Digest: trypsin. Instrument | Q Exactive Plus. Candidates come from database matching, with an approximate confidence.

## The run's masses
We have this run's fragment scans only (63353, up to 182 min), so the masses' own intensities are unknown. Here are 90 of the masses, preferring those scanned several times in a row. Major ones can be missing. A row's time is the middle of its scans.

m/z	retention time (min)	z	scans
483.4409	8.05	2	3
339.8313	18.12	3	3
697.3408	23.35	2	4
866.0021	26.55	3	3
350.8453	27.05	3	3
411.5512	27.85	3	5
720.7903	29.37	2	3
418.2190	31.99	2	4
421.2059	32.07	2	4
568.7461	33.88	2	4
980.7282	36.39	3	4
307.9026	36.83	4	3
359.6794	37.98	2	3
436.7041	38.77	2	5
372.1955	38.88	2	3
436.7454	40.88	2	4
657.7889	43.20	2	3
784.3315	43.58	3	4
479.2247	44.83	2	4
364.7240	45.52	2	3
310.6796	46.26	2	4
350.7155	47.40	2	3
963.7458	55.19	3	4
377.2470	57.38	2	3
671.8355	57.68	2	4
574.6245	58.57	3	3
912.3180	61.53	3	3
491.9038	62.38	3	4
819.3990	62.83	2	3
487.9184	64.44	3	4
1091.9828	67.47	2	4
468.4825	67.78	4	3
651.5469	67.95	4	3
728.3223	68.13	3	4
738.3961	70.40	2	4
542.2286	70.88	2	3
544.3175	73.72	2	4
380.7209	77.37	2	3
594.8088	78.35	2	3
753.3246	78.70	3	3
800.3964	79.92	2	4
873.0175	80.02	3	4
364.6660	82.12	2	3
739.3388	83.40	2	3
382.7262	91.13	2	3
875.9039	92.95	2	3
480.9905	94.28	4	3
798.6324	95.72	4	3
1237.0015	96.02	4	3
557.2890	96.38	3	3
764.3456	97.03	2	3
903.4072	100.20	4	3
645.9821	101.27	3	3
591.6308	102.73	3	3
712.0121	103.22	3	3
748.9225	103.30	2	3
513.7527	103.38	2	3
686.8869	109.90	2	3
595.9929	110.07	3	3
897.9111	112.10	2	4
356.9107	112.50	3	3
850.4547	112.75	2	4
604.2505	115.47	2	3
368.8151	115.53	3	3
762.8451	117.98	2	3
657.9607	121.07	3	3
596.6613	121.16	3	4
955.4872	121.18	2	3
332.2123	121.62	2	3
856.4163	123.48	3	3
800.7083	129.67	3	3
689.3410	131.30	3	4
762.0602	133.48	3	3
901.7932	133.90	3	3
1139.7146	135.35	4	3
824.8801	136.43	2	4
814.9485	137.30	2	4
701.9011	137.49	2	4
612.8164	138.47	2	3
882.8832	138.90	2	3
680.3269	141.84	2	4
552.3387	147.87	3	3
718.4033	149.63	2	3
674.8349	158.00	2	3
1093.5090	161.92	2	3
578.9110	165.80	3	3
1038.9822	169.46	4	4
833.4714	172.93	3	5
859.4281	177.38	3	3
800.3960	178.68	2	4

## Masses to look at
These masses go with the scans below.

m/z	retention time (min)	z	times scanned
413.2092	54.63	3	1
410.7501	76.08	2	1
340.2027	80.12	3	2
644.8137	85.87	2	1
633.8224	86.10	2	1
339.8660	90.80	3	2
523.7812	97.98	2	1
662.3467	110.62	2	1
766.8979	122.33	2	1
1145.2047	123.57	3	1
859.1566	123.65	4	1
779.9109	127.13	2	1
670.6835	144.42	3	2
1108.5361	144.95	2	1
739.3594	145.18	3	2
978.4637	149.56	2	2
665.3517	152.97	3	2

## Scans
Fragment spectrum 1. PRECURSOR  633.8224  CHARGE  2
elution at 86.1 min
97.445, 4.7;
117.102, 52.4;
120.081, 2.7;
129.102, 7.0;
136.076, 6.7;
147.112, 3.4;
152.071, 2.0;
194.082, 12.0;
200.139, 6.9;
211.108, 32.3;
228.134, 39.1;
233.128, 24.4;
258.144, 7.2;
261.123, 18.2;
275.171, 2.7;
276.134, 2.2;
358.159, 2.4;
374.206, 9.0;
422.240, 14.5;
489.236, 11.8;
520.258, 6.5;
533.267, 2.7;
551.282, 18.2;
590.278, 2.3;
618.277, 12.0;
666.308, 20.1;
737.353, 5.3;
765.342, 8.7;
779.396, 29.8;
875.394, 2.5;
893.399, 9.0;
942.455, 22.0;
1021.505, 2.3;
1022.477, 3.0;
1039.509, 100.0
First choice: VQPYLDEFQK
Conf.: firm, 99%
Labelled peaks:
97.445, 4.7 [unassigned];
117.102, 52.4 [unassigned];
120.081, 2.7 [Imm-F];
129.102, 7.0 [y1-H2O];
136.076, 6.7 [Imm-Y];
147.112, 3.4 [y1];
152.071, 2.0 [unassigned];
194.082, 12.0 [unassigned];
200.139, 6.9 [a2];
211.108, 32.3 [b2-NH3];
228.134, 39.1 [b2];
233.128, 24.4 [int PY-CO];
258.144, 7.2 [y2-NH3];
261.123, 18.2 [int PY];
275.171, 2.7 [y2];
276.134, 2.2 [int FQ];
358.159, 2.4 [int LDE];
374.206, 9.0 [int PYL];
422.240, 14.5 [y3];
489.236, 11.8 [int PYLD];
520.258, 6.5 [y8++];
533.267, 2.7 [y4-H2O];
551.282, 18.2 [y4];
590.278, 2.3 [unassigned];
618.277, 12.0 [int PYLDE];
666.308, 20.1 [y5];
737.353, 5.3 [unassigned];
765.342, 8.7 [int PYLDEF];
779.396, 29.8 [y6];
875.394, 2.5 [unassigned];
893.399, 9.0 [unassigned];
942.455, 22.0 [y7];
1021.505, 2.3 [y8-H2O];
1022.477, 3.0 [y8-NH3];
1039.509, 100.0 [y8]

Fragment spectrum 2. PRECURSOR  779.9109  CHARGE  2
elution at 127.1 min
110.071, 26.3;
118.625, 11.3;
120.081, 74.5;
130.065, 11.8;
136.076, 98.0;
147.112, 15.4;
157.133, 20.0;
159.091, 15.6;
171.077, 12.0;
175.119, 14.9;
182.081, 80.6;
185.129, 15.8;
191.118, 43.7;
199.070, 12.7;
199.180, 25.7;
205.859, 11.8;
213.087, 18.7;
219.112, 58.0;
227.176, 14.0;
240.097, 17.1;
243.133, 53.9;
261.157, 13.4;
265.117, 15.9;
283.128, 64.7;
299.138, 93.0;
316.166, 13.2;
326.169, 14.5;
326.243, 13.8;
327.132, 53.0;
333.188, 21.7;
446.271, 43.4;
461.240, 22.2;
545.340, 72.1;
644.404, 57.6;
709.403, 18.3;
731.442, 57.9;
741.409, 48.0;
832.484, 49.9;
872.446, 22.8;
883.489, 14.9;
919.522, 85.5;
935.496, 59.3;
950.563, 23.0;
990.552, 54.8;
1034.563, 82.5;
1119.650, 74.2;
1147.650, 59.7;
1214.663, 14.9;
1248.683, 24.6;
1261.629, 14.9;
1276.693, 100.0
First choice: YYILRPEVIETY
Conf.: firm, 99%
Labelled peaks:
110.071, 26.3 [unassigned];
118.625, 11.3 [unassigned];
120.081, 74.5 [unassigned];
130.065, 11.8 [unassigned];
136.076, 98.0 [Imm-Y];
147.112, 15.4 [unassigned];
157.133, 20.0 [unassigned];
159.091, 15.6 [unassigned];
171.077, 12.0 [unassigned];
175.119, 14.9 [unassigned];
182.081, 80.6 [y1];
185.129, 15.8 [unassigned];
191.118, 43.7 [unassigned];
199.070, 12.7 [unassigned];
199.180, 25.7 [unassigned];
205.859, 11.8 [unassigned];
213.087, 18.7 [unassigned];
219.112, 58.0 [unassigned];
227.176, 14.0 [unassigned];
240.097, 17.1 [unassigned];
243.133, 53.9 [unassigned];
261.157, 13.4 [unassigned];
265.117, 15.9 [y2-H2O];
283.128, 64.7 [y2];
299.138, 93.0 [a2];
316.166, 13.2 [unassigned];
326.169, 14.5 [int PEV];
326.243, 13.8 [unassigned];
327.132, 53.0 [b2];
333.188, 21.7 [unassigned];
446.271, 43.4 [unassigned];
461.240, 22.2 [unassigned];
545.340, 72.1 [unassigned];
644.404, 57.6 [unassigned];
709.403, 18.3 [b5];
731.442, 57.9 [unassigned];
741.409, 48.0 [unassigned];
832.484, 49.9 [unassigned];
872.446, 22.8 [unassigned];
883.489, 14.9 [unassigned];
919.522, 85.5 [unassigned];
935.496, 59.3 [b7];
950.563, 23.0 [unassigned];
990.552, 54.8 [unassigned];
1034.563, 82.5 [b8];
1119.650, 74.2 [a9];
1147.650, 59.7 [b9];
1214.663, 14.9 [unassigned];
1248.683, 24.6 [unassigned];
1261.629, 14.9 [unassigned];
1276.693, 100.0 [b10]

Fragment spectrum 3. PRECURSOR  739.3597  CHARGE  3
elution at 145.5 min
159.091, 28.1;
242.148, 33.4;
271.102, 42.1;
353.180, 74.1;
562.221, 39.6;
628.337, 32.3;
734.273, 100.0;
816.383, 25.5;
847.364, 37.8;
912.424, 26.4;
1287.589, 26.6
First choice: LQETASWLLAQQLGDGSFHD
Conf.: good, 90%
Labelled peaks:
159.091, 28.1 [Imm-W];
242.148, 33.4 [b2];
271.102, 42.1 [y2];
353.180, 74.1 [b3-H2O];
562.221, 39.6 [y5];
628.337, 32.3 [unassigned];
734.273, 100.0 [y7];
816.383, 25.5 [b7];
847.364, 37.8 [unassigned];
912.424, 26.4 [unassigned];
1287.589, 26.6 [y12]

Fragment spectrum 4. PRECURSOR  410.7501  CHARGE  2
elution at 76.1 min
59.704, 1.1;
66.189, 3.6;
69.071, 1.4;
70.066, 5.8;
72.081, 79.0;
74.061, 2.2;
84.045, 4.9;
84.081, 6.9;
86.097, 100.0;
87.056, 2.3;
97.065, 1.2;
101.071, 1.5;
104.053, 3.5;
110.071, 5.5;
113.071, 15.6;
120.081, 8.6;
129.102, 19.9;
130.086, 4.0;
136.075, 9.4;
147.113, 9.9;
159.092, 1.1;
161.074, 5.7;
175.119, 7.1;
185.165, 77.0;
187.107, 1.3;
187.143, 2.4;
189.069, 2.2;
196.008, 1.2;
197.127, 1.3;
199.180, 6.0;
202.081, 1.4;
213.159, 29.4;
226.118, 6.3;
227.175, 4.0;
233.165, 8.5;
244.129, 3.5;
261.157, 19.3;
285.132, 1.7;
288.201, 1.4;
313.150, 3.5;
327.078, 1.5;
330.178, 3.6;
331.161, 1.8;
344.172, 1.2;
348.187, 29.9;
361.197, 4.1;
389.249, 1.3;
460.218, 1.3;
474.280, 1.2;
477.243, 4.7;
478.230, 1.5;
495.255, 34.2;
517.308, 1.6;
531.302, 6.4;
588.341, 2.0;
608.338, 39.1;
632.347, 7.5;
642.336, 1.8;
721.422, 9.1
First choice: VLIFSNK
Conf.: firm, 99%
Labelled peaks:
59.704, 1.1 [unassigned];
66.189, 3.6 [unassigned];
69.071, 1.4 [unassigned];
70.066, 5.8 [unassigned];
72.081, 79.0 [Imm-V];
74.061, 2.2 [unassigned];
84.045, 4.9 [unassigned];
84.081, 6.9 [Imm-K-NH3];
86.097, 100.0 [Imm-L/I];
87.056, 2.3 [Imm-N];
97.065, 1.2 [unassigned];
101.071, 1.5 [unassigned];
104.053, 3.5 [unassigned];
110.071, 5.5 [unassigned];
113.071, 15.6 [unassigned];
120.081, 8.6 [Imm-F];
129.102, 19.9 [y1-H2O];
130.086, 4.0 [y1-NH3];
136.075, 9.4 [unassigned];
147.113, 9.9 [y1];
159.092, 1.1 [unassigned];
161.074, 5.7 [unassigned];
175.119, 7.1 [unassigned];
185.165, 77.0 [a2];
187.107, 1.3 [unassigned];
187.143, 2.4 [unassigned];
189.069, 2.2 [unassigned];
196.008, 1.2 [unassigned];
197.127, 1.3 [unassigned];
199.180, 6.0 [int LI-CO];
202.081, 1.4 [int SN];
213.159, 29.4 [b2];
226.118, 6.3 [unassigned];
227.175, 4.0 [int LI];
233.165, 8.5 [unassigned];
244.129, 3.5 [y2-NH3];
261.157, 19.3 [y2];
285.132, 1.7 [unassigned];
288.201, 1.4 [unassigned];
313.150, 3.5 [unassigned];
327.078, 1.5 [unassigned];
330.178, 3.6 [y3-H2O];
331.161, 1.8 [y3-NH3];
344.172, 1.2 [unassigned];
348.187, 29.9 [y3];
361.197, 4.1 [unassigned];
389.249, 1.3 [unassigned];
460.218, 1.3 [unassigned];
474.280, 1.2 [unassigned];
477.243, 4.7 [y4-H2O];
478.230, 1.5 [y4-NH3];
495.255, 34.2 [y4];
517.308, 1.6 [unassigned];
531.302, 6.4 [unassigned];
588.341, 2.0 [unassigned];
608.338, 39.1 [y5];
632.347, 7.5 [unassigned];
642.336, 1.8 [unassigned];
721.422, 9.1 [y6]

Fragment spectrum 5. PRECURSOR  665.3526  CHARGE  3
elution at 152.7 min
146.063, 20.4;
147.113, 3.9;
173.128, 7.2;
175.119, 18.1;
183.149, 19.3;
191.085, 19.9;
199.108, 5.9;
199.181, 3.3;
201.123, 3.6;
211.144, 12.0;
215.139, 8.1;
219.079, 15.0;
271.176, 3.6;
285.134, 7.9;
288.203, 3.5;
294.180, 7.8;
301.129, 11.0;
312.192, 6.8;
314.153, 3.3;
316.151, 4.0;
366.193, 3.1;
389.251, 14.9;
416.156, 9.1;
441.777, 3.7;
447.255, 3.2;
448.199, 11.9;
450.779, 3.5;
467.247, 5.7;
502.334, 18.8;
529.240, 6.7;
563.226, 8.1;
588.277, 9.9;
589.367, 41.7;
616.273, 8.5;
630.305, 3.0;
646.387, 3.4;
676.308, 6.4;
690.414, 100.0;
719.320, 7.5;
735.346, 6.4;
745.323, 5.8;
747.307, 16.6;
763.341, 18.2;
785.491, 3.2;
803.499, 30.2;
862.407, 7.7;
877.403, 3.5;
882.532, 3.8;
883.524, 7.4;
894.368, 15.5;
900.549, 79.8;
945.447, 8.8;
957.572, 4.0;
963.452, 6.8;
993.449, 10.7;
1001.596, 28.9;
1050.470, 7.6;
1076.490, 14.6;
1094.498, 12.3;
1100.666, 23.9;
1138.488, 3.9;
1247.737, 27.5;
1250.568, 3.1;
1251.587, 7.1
First choice: MSLDYHFVTPLTSLTIR
Conf.: firm, 99%
Labelled peaks:
146.063, 20.4 [unassigned];
147.113, 3.9 [unassigned];
173.128, 7.2 [int SL-CO];
175.119, 18.1 [y1];
183.149, 19.3 [int PL-CO];
191.085, 19.9 [a2];
199.108, 5.9 [int TP];
199.181, 3.3 [unassigned];
201.123, 3.6 [int SL];
211.144, 12.0 [int PL];
215.139, 8.1 [int LT];
219.079, 15.0 [b2];
271.176, 3.6 [y2-NH3];
285.134, 7.9 [int HF];
288.203, 3.5 [y2];
294.180, 7.8 [int TPL-H2O];
301.129, 11.0 [int YH];
312.192, 6.8 [int TPL];
314.153, 3.3 [b3-H2O];
316.151, 4.0 [int SLD];
366.193, 3.1 [unassigned];
389.251, 14.9 [y3];
416.156, 9.1 [int DYH];
441.777, 3.7 [y8-H2O++];
447.255, 3.2 [unassigned];
448.199, 11.9 [int YHF];
450.779, 3.5 [y8++];
467.247, 5.7 [unassigned];
502.334, 18.8 [y4];
529.240, 6.7 [int LDYH];
563.226, 8.1 [int DYHF];
588.277, 9.9 [unassigned];
589.367, 41.7 [y5];
616.273, 8.5 [unassigned];
630.305, 3.0 [unassigned];
646.387, 3.4 [unassigned];
676.308, 6.4 [unassigned];
690.414, 100.0 [y6];
719.320, 7.5 [a6];
735.346, 6.4 [unassigned];
745.323, 5.8 [unassigned];
747.307, 16.6 [b6];
763.341, 18.2 [unassigned];
785.491, 3.2 [y7-H2O];
803.499, 30.2 [y7];
862.407, 7.7 [unassigned];
877.403, 3.5 [unassigned];
882.532, 3.8 [y8-H2O];
883.524, 7.4 [y8-NH3];
894.368, 15.5 [unassigned];
900.549, 79.8 [y8];
945.447, 8.8 [unassigned];
957.572, 4.0 [unassigned];
963.452, 6.8 [unassigned];
993.449, 10.7 [b8];
1001.596, 28.9 [y9];
1050.470, 7.6 [unassigned];
1076.490, 14.6 [b9-H2O];
1094.498, 12.3 [b9];
1100.666, 23.9 [y10];
1138.488, 3.9 [unassigned];
1247.737, 27.5 [y11];
1250.568, 3.1 [unassigned];
1251.587, 7.1 [unassigned]

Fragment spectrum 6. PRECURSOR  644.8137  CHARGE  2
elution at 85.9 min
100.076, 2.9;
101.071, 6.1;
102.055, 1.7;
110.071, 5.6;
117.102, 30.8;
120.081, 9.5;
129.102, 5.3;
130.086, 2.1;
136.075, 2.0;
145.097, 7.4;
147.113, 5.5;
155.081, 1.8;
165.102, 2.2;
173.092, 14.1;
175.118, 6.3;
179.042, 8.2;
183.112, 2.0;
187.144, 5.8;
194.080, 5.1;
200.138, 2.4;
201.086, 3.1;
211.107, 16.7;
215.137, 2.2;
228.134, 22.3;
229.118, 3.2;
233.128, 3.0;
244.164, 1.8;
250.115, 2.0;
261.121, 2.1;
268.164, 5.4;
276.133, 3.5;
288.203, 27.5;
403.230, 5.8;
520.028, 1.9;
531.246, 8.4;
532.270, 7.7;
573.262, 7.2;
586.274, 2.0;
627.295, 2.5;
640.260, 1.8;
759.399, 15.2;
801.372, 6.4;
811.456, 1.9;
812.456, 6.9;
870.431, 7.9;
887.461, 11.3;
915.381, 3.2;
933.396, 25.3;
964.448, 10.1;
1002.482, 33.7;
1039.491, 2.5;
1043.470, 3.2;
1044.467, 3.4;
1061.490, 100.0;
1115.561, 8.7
Relative to scan 1, this peptide measures about 21.98 Da heavier. Recurring here: scan 1's b2 and y1. Moved by the same mass, divided by the ion's charge: that scan's y4 to 573.262, y6 to 801.372, y8 to 1061.490, y8++ to 531.246.
First choice: VQPYLDEFQK, carrying a sodium ion in place of a proton (+21.982 Da) at an undetermined site
Conf.: good, 90%
Labelled peaks:
100.076, 2.9 [unassigned];
101.071, 6.1 [Imm-Q];
102.055, 1.7 [unassigned];
110.071, 5.6 [unassigned];
117.102, 30.8 [unassigned];
120.081, 9.5 [Imm-F];
129.102, 5.3 [y1-H2O];
130.086, 2.1 [y1-NH3];
136.075, 2.0 [Imm-Y];
145.097, 7.4 [unassigned];
147.113, 5.5 [y1];
155.081, 1.8 [unassigned];
165.102, 2.2 [unassigned];
173.092, 14.1 [unassigned];
175.118, 6.3 [unassigned];
179.042, 8.2 [unassigned];
183.112, 2.0 [unassigned];
187.144, 5.8 [unassigned];
194.080, 5.1 [unassigned];
200.138, 2.4 [a2];
201.086, 3.1 [unassigned];
211.107, 16.7 [b2-NH3];
215.137, 2.2 [unassigned];
228.134, 22.3 [b2];
229.118, 3.2 [int LD];
233.128, 3.0 [int PY-CO];
244.164, 1.8 [unassigned];
250.115, 2.0 [unassigned];
261.121, 2.1 [int PY];
268.164, 5.4 [unassigned];
276.133, 3.5 [int FQ];
288.203, 27.5 [unassigned];
403.230, 5.8 [unassigned];
520.028, 1.9 [unassigned];
531.246, 8.4 [y8++];
532.270, 7.7 [unassigned];
573.262, 7.2 [y4];
586.274, 2.0 [y9-H2O++];
627.295, 2.5 [unassigned];
640.260, 1.8 [int PYLDE[Cation:Na]];
759.399, 15.2 [unassigned];
801.372, 6.4 [y6];
811.456, 1.9 [unassigned];
812.456, 6.9 [unassigned];
870.431, 7.9 [unassigned];
887.461, 11.3 [unassigned];
915.381, 3.2 [unassigned];
933.396, 25.3 [unassigned];
964.448, 10.1 [unassigned];
1002.482, 33.7 [unassigned];
1039.491, 2.5 [unassigned];
1043.470, 3.2 [y8-H2O];
1044.467, 3.4 [y8-NH3];
1061.490, 100.0 [y8];
1115.561, 8.7 [unassigned]

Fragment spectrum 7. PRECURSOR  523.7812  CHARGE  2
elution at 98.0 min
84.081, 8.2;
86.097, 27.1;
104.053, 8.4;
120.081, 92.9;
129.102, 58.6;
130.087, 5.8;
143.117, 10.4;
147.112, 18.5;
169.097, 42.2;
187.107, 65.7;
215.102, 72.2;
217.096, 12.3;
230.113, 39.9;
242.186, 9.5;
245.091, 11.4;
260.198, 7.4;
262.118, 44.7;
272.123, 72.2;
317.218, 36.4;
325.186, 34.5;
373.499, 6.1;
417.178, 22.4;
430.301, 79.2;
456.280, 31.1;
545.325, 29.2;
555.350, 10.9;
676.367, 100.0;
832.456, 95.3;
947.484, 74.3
First choice: VDGVMDLGIK
Conf.: firm, 99%
Labelled peaks:
84.081, 8.2 [Imm-K-NH3];
86.097, 27.1 [Imm-L/I];
104.053, 8.4 [Imm-M];
120.081, 92.9 [unassigned];
129.102, 58.6 [y1-H2O];
130.087, 5.8 [y1-NH3];
143.117, 10.4 [unassigned];
147.112, 18.5 [y1];
169.097, 42.2 [unassigned];
187.107, 65.7 [a2];
215.102, 72.2 [b2];
217.096, 12.3 [unassigned];
230.113, 39.9 [unassigned];
242.186, 9.5 [y2-H2O];
245.091, 11.4 [unassigned];
260.198, 7.4 [y2];
262.118, 44.7 [unassigned];
272.123, 72.2 [b3];
317.218, 36.4 [y3];
325.186, 34.5 [unassigned];
373.499, 6.1 [unassigned];
417.178, 22.4 [int MDLG];
430.301, 79.2 [y4];
456.280, 31.1 [unassigned];
545.325, 29.2 [y5];
555.350, 10.9 [unassigned];
676.367, 100.0 [y6];
832.456, 95.3 [y8];
947.484, 74.3 [y9]

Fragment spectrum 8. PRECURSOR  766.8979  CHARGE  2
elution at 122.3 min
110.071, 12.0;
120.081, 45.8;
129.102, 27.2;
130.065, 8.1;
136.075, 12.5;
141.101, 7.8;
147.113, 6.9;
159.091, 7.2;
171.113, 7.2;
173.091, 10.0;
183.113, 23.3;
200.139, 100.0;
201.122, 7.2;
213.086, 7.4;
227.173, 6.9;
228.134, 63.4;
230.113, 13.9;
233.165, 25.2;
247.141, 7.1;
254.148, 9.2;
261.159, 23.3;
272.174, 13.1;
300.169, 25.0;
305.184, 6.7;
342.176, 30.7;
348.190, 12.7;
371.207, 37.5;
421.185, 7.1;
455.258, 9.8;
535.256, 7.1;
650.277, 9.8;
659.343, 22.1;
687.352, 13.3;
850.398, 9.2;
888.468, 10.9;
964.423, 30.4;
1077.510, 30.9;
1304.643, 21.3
First choice: NINIINTVDQMEK with an M+1 precursor
Conf.: firm, 99%
Labelled peaks:
110.071, 12.0 [unassigned];
120.081, 45.8 [unassigned];
129.102, 27.2 [y1-H2O];
130.065, 8.1 [unassigned];
136.075, 12.5 [unassigned];
141.101, 7.8 [unassigned];
147.113, 6.9 [y1];
159.091, 7.2 [unassigned];
171.113, 7.2 [unassigned];
173.091, 10.0 [unassigned];
183.113, 23.3 [int TV-H2O];
200.139, 100.0 [a2];
201.122, 7.2 [int TV];
213.086, 7.4 [unassigned];
227.173, 6.9 [int II];
228.134, 63.4 [b2];
230.113, 13.9 [unassigned];
233.165, 25.2 [unassigned];
247.141, 7.1 [unassigned];
254.148, 9.2 [unassigned];
261.159, 23.3 [unassigned];
272.174, 13.1 [unassigned];
300.169, 25.0 [unassigned];
305.184, 6.7 [unassigned];
342.176, 30.7 [b3];
348.190, 12.7 [unassigned];
371.207, 37.5 [unassigned];
421.185, 7.1 [unassigned];
455.258, 9.8 [b4];
535.256, 7.1 [y4];
650.277, 9.8 [y5];
659.343, 22.1 [unassigned];
687.352, 13.3 [unassigned];
850.398, 9.2 [y7];
888.468, 10.9 [unassigned];
964.423, 30.4 [y8];
1077.510, 30.9 [y9];
1304.643, 21.3 [y11]

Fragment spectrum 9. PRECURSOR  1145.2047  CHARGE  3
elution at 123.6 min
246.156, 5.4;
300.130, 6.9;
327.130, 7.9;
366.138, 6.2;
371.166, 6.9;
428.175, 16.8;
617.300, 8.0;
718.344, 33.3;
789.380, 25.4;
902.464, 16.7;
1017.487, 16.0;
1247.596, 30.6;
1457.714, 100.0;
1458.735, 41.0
First choice: IANNAAETTYGDLTNPDNTPITEDLATNEQAR
Conf.: good, 90%
Labelled peaks:
246.156, 5.4 [y2];
300.130, 6.9 [int ANN];
327.130, 7.9 [int NPD];
366.138, 6.2 [unassigned];
371.166, 6.9 [int ANNA];
428.175, 16.8 [int TNPD];
617.300, 8.0 [y5];
718.344, 33.3 [y6];
789.380, 25.4 [y7];
902.464, 16.7 [y8];
1017.487, 16.0 [y9];
1247.596, 30.6 [unassigned];
1457.714, 100.0 [y13];
1458.735, 41.0 [unassigned]

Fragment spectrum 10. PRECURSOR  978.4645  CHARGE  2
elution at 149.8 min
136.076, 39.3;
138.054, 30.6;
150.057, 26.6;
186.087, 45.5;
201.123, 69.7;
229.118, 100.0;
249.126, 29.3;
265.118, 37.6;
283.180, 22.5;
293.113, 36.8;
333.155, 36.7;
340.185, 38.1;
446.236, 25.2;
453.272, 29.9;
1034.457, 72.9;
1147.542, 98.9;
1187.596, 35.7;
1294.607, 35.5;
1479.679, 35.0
First choice: YEC[Carbamidomethyl]NKPLELFGQVEVM
Conf.: good, 90%
Labelled peaks:
136.076, 39.3 [Imm-Y];
138.054, 30.6 [unassigned];
150.057, 26.6 [y1];
186.087, 45.5 [int GQ];
201.123, 69.7 [int VE-CO];
229.118, 100.0 [int VE];
249.126, 29.3 [y2];
265.118, 37.6 [a2];
283.180, 22.5 [unassigned];
293.113, 36.8 [b2];
333.155, 36.7 [int FGQ];
340.185, 38.1 [int PLE];
446.236, 25.2 [int LFGQ];
453.272, 29.9 [unassigned];
1034.457, 72.9 [b8];
1147.542, 98.9 [b9];
1187.596, 35.7 [unassigned];
1294.607, 35.5 [b10];
1479.679, 35.0 [b12]

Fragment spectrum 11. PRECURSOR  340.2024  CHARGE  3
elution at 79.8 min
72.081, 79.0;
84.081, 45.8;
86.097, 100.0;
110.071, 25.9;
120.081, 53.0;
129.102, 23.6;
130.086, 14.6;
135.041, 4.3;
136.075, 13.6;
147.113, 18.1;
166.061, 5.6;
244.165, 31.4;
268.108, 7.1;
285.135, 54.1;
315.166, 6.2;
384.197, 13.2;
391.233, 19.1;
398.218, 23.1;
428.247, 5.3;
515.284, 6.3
First choice: KGELSIFPK
Conf.: firm, 99%
Labelled peaks:
72.081, 79.0 [unassigned];
84.081, 45.8 [Imm-K-NH3];
86.097, 100.0 [Imm-L/I];
110.071, 25.9 [unassigned];
120.081, 53.0 [Imm-F];
129.102, 23.6 [y1-H2O];
130.086, 14.6 [y1-NH3];
135.041, 4.3 [unassigned];
136.075, 13.6 [unassigned];
147.113, 18.1 [y1];
166.061, 5.6 [unassigned];
244.165, 31.4 [y2];
268.108, 7.1 [unassigned];
285.135, 54.1 [unassigned];
315.166, 6.2 [b3];
384.197, 13.2 [unassigned];
391.233, 19.1 [y3];
398.218, 23.1 [unassigned];
428.247, 5.3 [b4];
515.284, 6.3 [b5]

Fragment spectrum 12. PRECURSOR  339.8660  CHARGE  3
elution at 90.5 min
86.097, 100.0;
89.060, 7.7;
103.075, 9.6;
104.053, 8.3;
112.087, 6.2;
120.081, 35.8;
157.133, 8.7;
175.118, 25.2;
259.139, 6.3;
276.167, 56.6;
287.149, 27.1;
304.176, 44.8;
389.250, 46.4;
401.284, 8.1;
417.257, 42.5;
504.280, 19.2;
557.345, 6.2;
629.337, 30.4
First choice: FRLPDITR
Conf.: firm, 99%
Labelled peaks:
86.097, 100.0 [Imm-L/I];
89.060, 7.7 [unassigned];
103.075, 9.6 [unassigned];
104.053, 8.3 [unassigned];
112.087, 6.2 [Imm-R-NH3];
120.081, 35.8 [Imm-F];
157.133, 8.7 [unassigned];
175.118, 25.2 [y1];
259.139, 6.3 [y2-NH3];
276.167, 56.6 [y2];
287.149, 27.1 [b2-NH3];
304.176, 44.8 [b2];
389.250, 46.4 [y3];
401.284, 8.1 [unassigned];
417.257, 42.5 [b3];
504.280, 19.2 [y4];
557.345, 6.2 [unassigned];
629.337, 30.4 [b5]

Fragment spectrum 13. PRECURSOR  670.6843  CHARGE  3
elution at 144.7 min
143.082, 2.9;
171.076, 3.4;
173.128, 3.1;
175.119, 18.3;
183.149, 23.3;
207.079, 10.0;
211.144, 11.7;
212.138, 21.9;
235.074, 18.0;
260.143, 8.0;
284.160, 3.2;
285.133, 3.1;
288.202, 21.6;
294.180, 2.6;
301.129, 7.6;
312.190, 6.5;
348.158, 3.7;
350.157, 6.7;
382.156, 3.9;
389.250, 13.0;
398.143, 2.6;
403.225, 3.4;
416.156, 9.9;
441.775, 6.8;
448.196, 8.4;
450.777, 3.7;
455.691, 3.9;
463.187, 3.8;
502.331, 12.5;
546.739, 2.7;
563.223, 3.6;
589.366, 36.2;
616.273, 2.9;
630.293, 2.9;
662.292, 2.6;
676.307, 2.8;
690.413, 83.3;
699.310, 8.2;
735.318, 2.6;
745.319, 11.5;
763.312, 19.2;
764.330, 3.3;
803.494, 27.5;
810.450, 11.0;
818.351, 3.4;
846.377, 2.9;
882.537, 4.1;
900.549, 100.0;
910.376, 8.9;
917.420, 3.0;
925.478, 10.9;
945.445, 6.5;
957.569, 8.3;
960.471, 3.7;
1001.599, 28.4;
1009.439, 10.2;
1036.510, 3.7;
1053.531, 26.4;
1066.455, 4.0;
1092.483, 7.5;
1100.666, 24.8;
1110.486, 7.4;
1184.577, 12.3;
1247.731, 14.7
Against scan 5, this peptide measures about 16.00 Da heavier. Recurring here: scan 5's y5, y6, y7, y8, y8++, y9, y10 and y11. Moved by the same mass: scan 5's b2 to 235.074, b6 to 763.312, b8 to 1009.439, b9 to 1110.486.
First choice: M[Oxidation]SLDYHFVTPLTSLTIR
Conf.: firm, 99%
Labelled peaks:
143.082, 2.9 [unassigned];
171.076, 3.4 [b2-CH4SO];
173.128, 3.1 [unassigned];
175.119, 18.3 [y1];
183.149, 23.3 [int PL-CO];
207.079, 10.0 [a2];
211.144, 11.7 [int PL];
212.138, 21.9 [unassigned];
235.074, 18.0 [b2];
260.143, 8.0 [unassigned];
284.160, 3.2 [b3-CH4SO];
285.133, 3.1 [int HF];
288.202, 21.6 [y2];
294.180, 2.6 [int TPL-H2O];
301.129, 7.6 [int YH];
312.190, 6.5 [int TPL];
348.158, 3.7 [b3];
350.157, 6.7 [unassigned];
382.156, 3.9 [b6++];
389.250, 13.0 [y3];
398.143, 2.6 [unassigned];
403.225, 3.4 [unassigned];
416.156, 9.9 [int DYH];
441.775, 6.8 [y8-H2O++];
448.196, 8.4 [int YHF];
450.777, 3.7 [y8++];
455.691, 3.9 [b7++];
463.187, 3.8 [b4];
502.331, 12.5 [y4];
546.739, 2.7 [b9-H2O++];
563.223, 3.6 [int DYHF];
589.366, 36.2 [y5];
616.273, 2.9 [unassigned];
630.293, 2.9 [unassigned];
662.292, 2.6 [unassigned];
676.307, 2.8 [unassigned];
690.413, 83.3 [y6];
699.310, 8.2 [b6-CH4SO];
735.318, 2.6 [unassigned];
745.319, 11.5 [unassigned];
763.312, 19.2 [b6];
764.330, 3.3 [unassigned];
803.494, 27.5 [y7];
810.450, 11.0 [unassigned];
818.351, 3.4 [unassigned];
846.377, 2.9 [b7-CH4SO];
882.537, 4.1 [y8-H2O];
900.549, 100.0 [y8];
910.376, 8.9 [b7];
917.420, 3.0 [unassigned];
925.478, 10.9 [unassigned];
945.445, 6.5 [b8-CH4SO];
957.569, 8.3 [unassigned];
960.471, 3.7 [unassigned];
1001.599, 28.4 [y9];
1009.439, 10.2 [b8];
1036.510, 3.7 [unassigned];
1053.531, 26.4 [unassigned];
1066.455, 4.0 [unassigned];
1092.483, 7.5 [b9-H2O];
1100.666, 24.8 [y10];
1110.486, 7.4 [b9];
1184.577, 12.3 [unassigned];
1247.731, 14.7 [y11]

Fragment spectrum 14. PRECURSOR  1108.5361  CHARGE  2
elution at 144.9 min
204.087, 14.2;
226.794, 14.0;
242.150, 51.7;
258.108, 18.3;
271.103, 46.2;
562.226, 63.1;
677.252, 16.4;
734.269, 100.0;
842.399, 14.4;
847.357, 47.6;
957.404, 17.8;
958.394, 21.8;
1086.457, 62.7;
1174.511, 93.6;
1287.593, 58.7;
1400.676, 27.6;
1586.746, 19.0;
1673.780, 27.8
Same neutral mass as scan 3, at another charge. The peaks in common include that scan's b2, y2, y5, y7 and y12.
First choice: LQETASWLLAQQLGDGSFHD
Conf.: firm, 99%
Labelled peaks:
204.087, 14.2 [unassigned];
226.794, 14.0 [unassigned];
242.150, 51.7 [b2];
258.108, 18.3 [int QE];
271.103, 46.2 [y2];
562.226, 63.1 [y5];
677.252, 16.4 [y6];
734.269, 100.0 [y7];
842.399, 14.4 [unassigned];
847.357, 47.6 [y8];
957.404, 17.8 [y9-H2O];
958.394, 21.8 [y9-NH3];
1086.457, 62.7 [y10-NH3];
1174.511, 93.6 [y11];
1287.593, 58.7 [y12];
1400.676, 27.6 [y13];
1586.746, 19.0 [y14];
1673.780, 27.8 [y15]

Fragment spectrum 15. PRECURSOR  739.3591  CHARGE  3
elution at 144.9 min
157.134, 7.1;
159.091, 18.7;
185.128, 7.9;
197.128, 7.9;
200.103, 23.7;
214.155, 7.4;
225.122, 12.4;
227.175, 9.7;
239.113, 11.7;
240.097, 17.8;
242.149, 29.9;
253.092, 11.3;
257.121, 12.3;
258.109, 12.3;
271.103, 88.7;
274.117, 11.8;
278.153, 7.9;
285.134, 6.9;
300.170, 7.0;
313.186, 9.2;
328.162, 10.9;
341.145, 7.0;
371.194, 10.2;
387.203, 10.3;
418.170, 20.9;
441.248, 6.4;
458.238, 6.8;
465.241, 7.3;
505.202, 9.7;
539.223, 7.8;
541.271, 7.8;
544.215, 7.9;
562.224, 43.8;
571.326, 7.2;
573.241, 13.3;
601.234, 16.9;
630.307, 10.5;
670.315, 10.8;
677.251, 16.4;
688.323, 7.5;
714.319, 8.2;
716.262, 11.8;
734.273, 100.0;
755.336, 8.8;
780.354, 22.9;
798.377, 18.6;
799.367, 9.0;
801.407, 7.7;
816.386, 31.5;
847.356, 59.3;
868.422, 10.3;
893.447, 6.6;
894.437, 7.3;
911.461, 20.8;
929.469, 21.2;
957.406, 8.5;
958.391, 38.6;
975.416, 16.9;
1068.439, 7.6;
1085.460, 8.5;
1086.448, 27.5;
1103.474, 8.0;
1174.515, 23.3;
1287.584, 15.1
The same precursor as scan 3. Shared peaks include that scan's b2, b7, y2, y5, y7 and y12.
First choice: LQETASWLLAQQLGDGSFHD
Conf.: firm, 99%
Labelled peaks:
157.134, 7.1 [int LA-CO];
159.091, 18.7 [Imm-W];
185.128, 7.9 [int LA];
197.128, 7.9 [unassigned];
200.103, 23.7 [int AQ];
214.155, 7.4 [a2];
225.122, 12.4 [b2-NH3];
227.175, 9.7 [int LL];
239.113, 11.7 [unassigned];
240.097, 17.8 [int QE-H2O];
242.149, 29.9 [b2];
253.092, 11.3 [y2-H2O];
257.121, 12.3 [int QQ];
258.109, 12.3 [int QE];
271.103, 88.7 [y2];
274.117, 11.8 [int SW];
278.153, 7.9 [unassigned];
285.134, 6.9 [int FH];
300.170, 7.0 [int WL];
313.186, 9.2 [int LAQ];
328.162, 10.9 [int AQQ];
341.145, 7.0 [unassigned];
371.194, 10.2 [b3];
387.203, 10.3 [int SWL];
418.170, 20.9 [y3];
441.248, 6.4 [int LAQQ];
458.238, 6.8 [int ASWL];
465.241, 7.3 [unassigned];
505.202, 9.7 [y4];
539.223, 7.8 [unassigned];
541.271, 7.8 [unassigned];
544.215, 7.9 [y5-H2O];
562.224, 43.8 [y5];
571.326, 7.2 [unassigned];
573.241, 13.3 [unassigned];
601.234, 16.9 [unassigned];
630.307, 10.5 [b6];
670.315, 10.8 [unassigned];
677.251, 16.4 [y6];
688.323, 7.5 [unassigned];
714.319, 8.2 [unassigned];
716.262, 11.8 [y7-H2O];
734.273, 100.0 [y7];
755.336, 8.8 [unassigned];
780.354, 22.9 [unassigned];
798.377, 18.6 [b7-H2O];
799.367, 9.0 [b7-NH3];
801.407, 7.7 [unassigned];
816.386, 31.5 [b7];
847.356, 59.3 [y8];
868.422, 10.3 [unassigned];
893.447, 6.6 [unassigned];
894.437, 7.3 [unassigned];
911.461, 20.8 [b8-H2O];
929.469, 21.2 [b8];
957.406, 8.5 [y9-H2O];
958.391, 38.6 [y9-NH3];
975.416, 16.9 [y9];
1068.439, 7.6 [unassigned];
1085.460, 8.5 [y10-H2O];
1086.448, 27.5 [y10-NH3];
1103.474, 8.0 [y10];
1174.515, 23.3 [y11];
1287.584, 15.1 [y12]

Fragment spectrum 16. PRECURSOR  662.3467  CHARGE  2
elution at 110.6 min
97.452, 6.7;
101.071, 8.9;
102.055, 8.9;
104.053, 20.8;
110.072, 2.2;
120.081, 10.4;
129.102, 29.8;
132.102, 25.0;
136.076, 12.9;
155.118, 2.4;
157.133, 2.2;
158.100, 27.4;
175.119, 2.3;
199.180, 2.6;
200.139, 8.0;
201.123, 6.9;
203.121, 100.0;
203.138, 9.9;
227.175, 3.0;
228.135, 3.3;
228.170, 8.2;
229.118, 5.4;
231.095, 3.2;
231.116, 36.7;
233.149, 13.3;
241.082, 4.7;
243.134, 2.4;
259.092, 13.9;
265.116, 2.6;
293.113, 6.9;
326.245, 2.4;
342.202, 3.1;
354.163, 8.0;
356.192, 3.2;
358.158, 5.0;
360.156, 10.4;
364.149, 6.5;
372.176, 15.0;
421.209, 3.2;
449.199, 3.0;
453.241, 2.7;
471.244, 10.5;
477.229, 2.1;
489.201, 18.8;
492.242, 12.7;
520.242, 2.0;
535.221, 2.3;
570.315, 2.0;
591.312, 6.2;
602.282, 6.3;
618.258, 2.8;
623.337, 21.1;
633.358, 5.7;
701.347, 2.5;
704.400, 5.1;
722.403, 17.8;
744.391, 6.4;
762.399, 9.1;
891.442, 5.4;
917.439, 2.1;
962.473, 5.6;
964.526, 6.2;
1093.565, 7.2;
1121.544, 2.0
First choice: MVEEIVKYEAL
Conf.: firm, 99%
Labelled peaks:
97.452, 6.7 [unassigned];
101.071, 8.9 [unassigned];
102.055, 8.9 [Imm-E];
104.053, 20.8 [Imm-M];
110.072, 2.2 [unassigned];
120.081, 10.4 [unassigned];
129.102, 29.8 [unassigned];
132.102, 25.0 [y1];
136.076, 12.9 [Imm-Y];
155.118, 2.4 [unassigned];
157.133, 2.2 [unassigned];
158.100, 27.4 [unassigned];
175.119, 2.3 [unassigned];
199.180, 2.6 [unassigned];
200.139, 8.0 [unassigned];
201.123, 6.9 [int VE-CO];
203.121, 100.0 [a2];
203.138, 9.9 [y2];
227.175, 3.0 [unassigned];
228.135, 3.3 [unassigned];
228.170, 8.2 [int VK];
229.118, 5.4 [int VE];
231.095, 3.2 [int EE-CO];
231.116, 36.7 [b2];
233.149, 13.3 [unassigned];
241.082, 4.7 [int EE-H2O];
243.134, 2.4 [int EI];
259.092, 13.9 [int EE];
265.116, 2.6 [int YE-CO];
293.113, 6.9 [int YE];
326.245, 2.4 [unassigned];
342.202, 3.1 [int EIV];
354.163, 8.0 [int EEI-H2O];
356.192, 3.2 [unassigned];
358.158, 5.0 [int VEE];
360.156, 10.4 [b3];
364.149, 6.5 [int YEA];
372.176, 15.0 [int EEI];
421.209, 3.2 [unassigned];
449.199, 3.0 [unassigned];
453.241, 2.7 [unassigned];
471.244, 10.5 [int VEEI];
477.229, 2.1 [y4-H2O];
489.201, 18.8 [b4];
492.242, 12.7 [int KYEA];
520.242, 2.0 [unassigned];
535.221, 2.3 [unassigned];
570.315, 2.0 [unassigned];
591.312, 6.2 [unassigned];
602.282, 6.3 [b5];
618.258, 2.8 [unassigned];
623.337, 21.1 [y5];
633.358, 5.7 [unassigned];
701.347, 2.5 [b6];
704.400, 5.1 [y6-H2O];
722.403, 17.8 [y6];
744.391, 6.4 [unassigned];
762.399, 9.1 [unassigned];
891.442, 5.4 [unassigned];
917.439, 2.1 [unassigned];
962.473, 5.6 [unassigned];
964.526, 6.2 [y8];
1093.565, 7.2 [y9];
1121.544, 2.0 [b9]

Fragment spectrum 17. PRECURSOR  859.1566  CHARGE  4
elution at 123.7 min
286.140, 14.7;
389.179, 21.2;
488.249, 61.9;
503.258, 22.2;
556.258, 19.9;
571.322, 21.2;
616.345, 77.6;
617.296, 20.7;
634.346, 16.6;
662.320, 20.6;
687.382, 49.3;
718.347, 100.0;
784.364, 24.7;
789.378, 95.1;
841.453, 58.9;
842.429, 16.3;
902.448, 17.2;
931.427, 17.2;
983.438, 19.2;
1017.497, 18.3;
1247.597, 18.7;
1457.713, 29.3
The same neutral mass as scan 9, at another charge and at about the same time. Shared peaks include that scan's y5, y6, y7, y9 and y13.
First choice: IANNAAETTYGDLTNPDNTPITEDLATNEQAR
Conf.: tentative, 60%
Labelled peaks:
286.140, 14.7 [int GDL];
389.179, 21.2 [unassigned];
488.249, 61.9 [unassigned];
503.258, 22.2 [y4];
556.258, 19.9 [int PITED];
571.322, 21.2 [unassigned];
616.345, 77.6 [unassigned];
617.296, 20.7 [y5];
634.346, 16.6 [unassigned];
662.320, 20.6 [unassigned];
687.382, 49.3 [unassigned];
718.347, 100.0 [y6];
784.364, 24.7 [unassigned];
789.378, 95.1 [y7];
841.453, 58.9 [unassigned];
842.429, 16.3 [unassigned];
902.448, 17.2 [unassigned];
931.427, 17.2 [unassigned];
983.438, 19.2 [unassigned];
1017.497, 18.3 [y9];
1247.597, 18.7 [y11];
1457.713, 29.3 [y13]

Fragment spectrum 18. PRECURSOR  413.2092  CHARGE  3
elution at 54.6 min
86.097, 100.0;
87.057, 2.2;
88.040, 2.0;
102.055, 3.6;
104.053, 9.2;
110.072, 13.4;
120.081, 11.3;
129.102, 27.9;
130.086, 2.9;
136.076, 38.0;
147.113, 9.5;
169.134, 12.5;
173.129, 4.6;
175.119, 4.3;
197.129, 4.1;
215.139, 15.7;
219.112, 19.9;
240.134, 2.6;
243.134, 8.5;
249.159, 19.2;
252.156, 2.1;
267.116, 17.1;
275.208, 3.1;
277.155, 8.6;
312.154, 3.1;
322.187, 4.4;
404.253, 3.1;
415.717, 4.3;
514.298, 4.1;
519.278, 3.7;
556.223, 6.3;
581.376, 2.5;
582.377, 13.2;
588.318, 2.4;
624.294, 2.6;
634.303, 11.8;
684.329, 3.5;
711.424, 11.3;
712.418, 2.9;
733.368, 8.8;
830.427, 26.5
First choice: IYMPVDDEKK
Conf.: firm, 99%
Labelled peaks:
86.097, 100.0 [Imm-L/I];
87.057, 2.2 [unassigned];
88.040, 2.0 [Imm-D];
102.055, 3.6 [Imm-E];
104.053, 9.2 [Imm-M];
110.072, 13.4 [unassigned];
120.081, 11.3 [unassigned];
129.102, 27.9 [y1-H2O];
130.086, 2.9 [y1-NH3];
136.076, 38.0 [Imm-Y];
147.113, 9.5 [y1];
169.134, 12.5 [int PV-CO];
173.129, 4.6 [unassigned];
175.119, 4.3 [unassigned];
197.129, 4.1 [int PV];
215.139, 15.7 [unassigned];
219.112, 19.9 [unassigned];
240.134, 2.6 [unassigned];
243.134, 8.5 [unassigned];
249.159, 19.2 [a2];
252.156, 2.1 [unassigned];
267.116, 17.1 [unassigned];
275.208, 3.1 [y2];
277.155, 8.6 [b2];
312.154, 3.1 [int PVD];
322.187, 4.4 [unassigned];
404.253, 3.1 [y3];
415.717, 4.3 [y7++];
514.298, 4.1 [unassigned];
519.278, 3.7 [y4];
556.223, 6.3 [int PVDDE];
581.376, 2.5 [unassigned];
582.377, 13.2 [unassigned];
588.318, 2.4 [unassigned];
624.294, 2.6 [unassigned];
634.303, 11.8 [y5];
684.329, 3.5 [unassigned];
711.424, 11.3 [unassigned];
712.418, 2.9 [unassigned];
733.368, 8.8 [y6];
830.427, 26.5 [y7]

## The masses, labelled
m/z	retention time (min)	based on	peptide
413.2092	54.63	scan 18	IYMPVDDEKK
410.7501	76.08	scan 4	VLIFSNK
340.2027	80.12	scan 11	KGELSIFPK
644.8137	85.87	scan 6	VQPYLDEFQK with a sodium ion in place of a proton (+21.982 Da); the site is not settled
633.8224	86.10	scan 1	VQPYLDEFQK
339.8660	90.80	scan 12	FRLPDITR
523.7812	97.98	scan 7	VDGVMDLGIK
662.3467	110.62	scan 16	MVEEIVKYEAL
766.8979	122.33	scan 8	NINIINTVDQMEK with an M+1 precursor
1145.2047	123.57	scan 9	IANNAAETTYGDLTNPDNTPITEDLATNEQAR
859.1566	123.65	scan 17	IANNAAETTYGDLTNPDNTPITEDLATNEQAR (uncertain)
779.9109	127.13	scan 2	YYILRPEVIETY
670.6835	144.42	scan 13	M[Oxidation]SLDYHFVTPLTSLTIR
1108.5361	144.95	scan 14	LQETASWLLAQQLGDGSFHD
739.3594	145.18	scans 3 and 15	LQETASWLLAQQLGDGSFHD
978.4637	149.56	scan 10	YEC[Carbamidomethyl]NKPLELFGQVEVM
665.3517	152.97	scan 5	MSLDYHFVTPLTSLTIR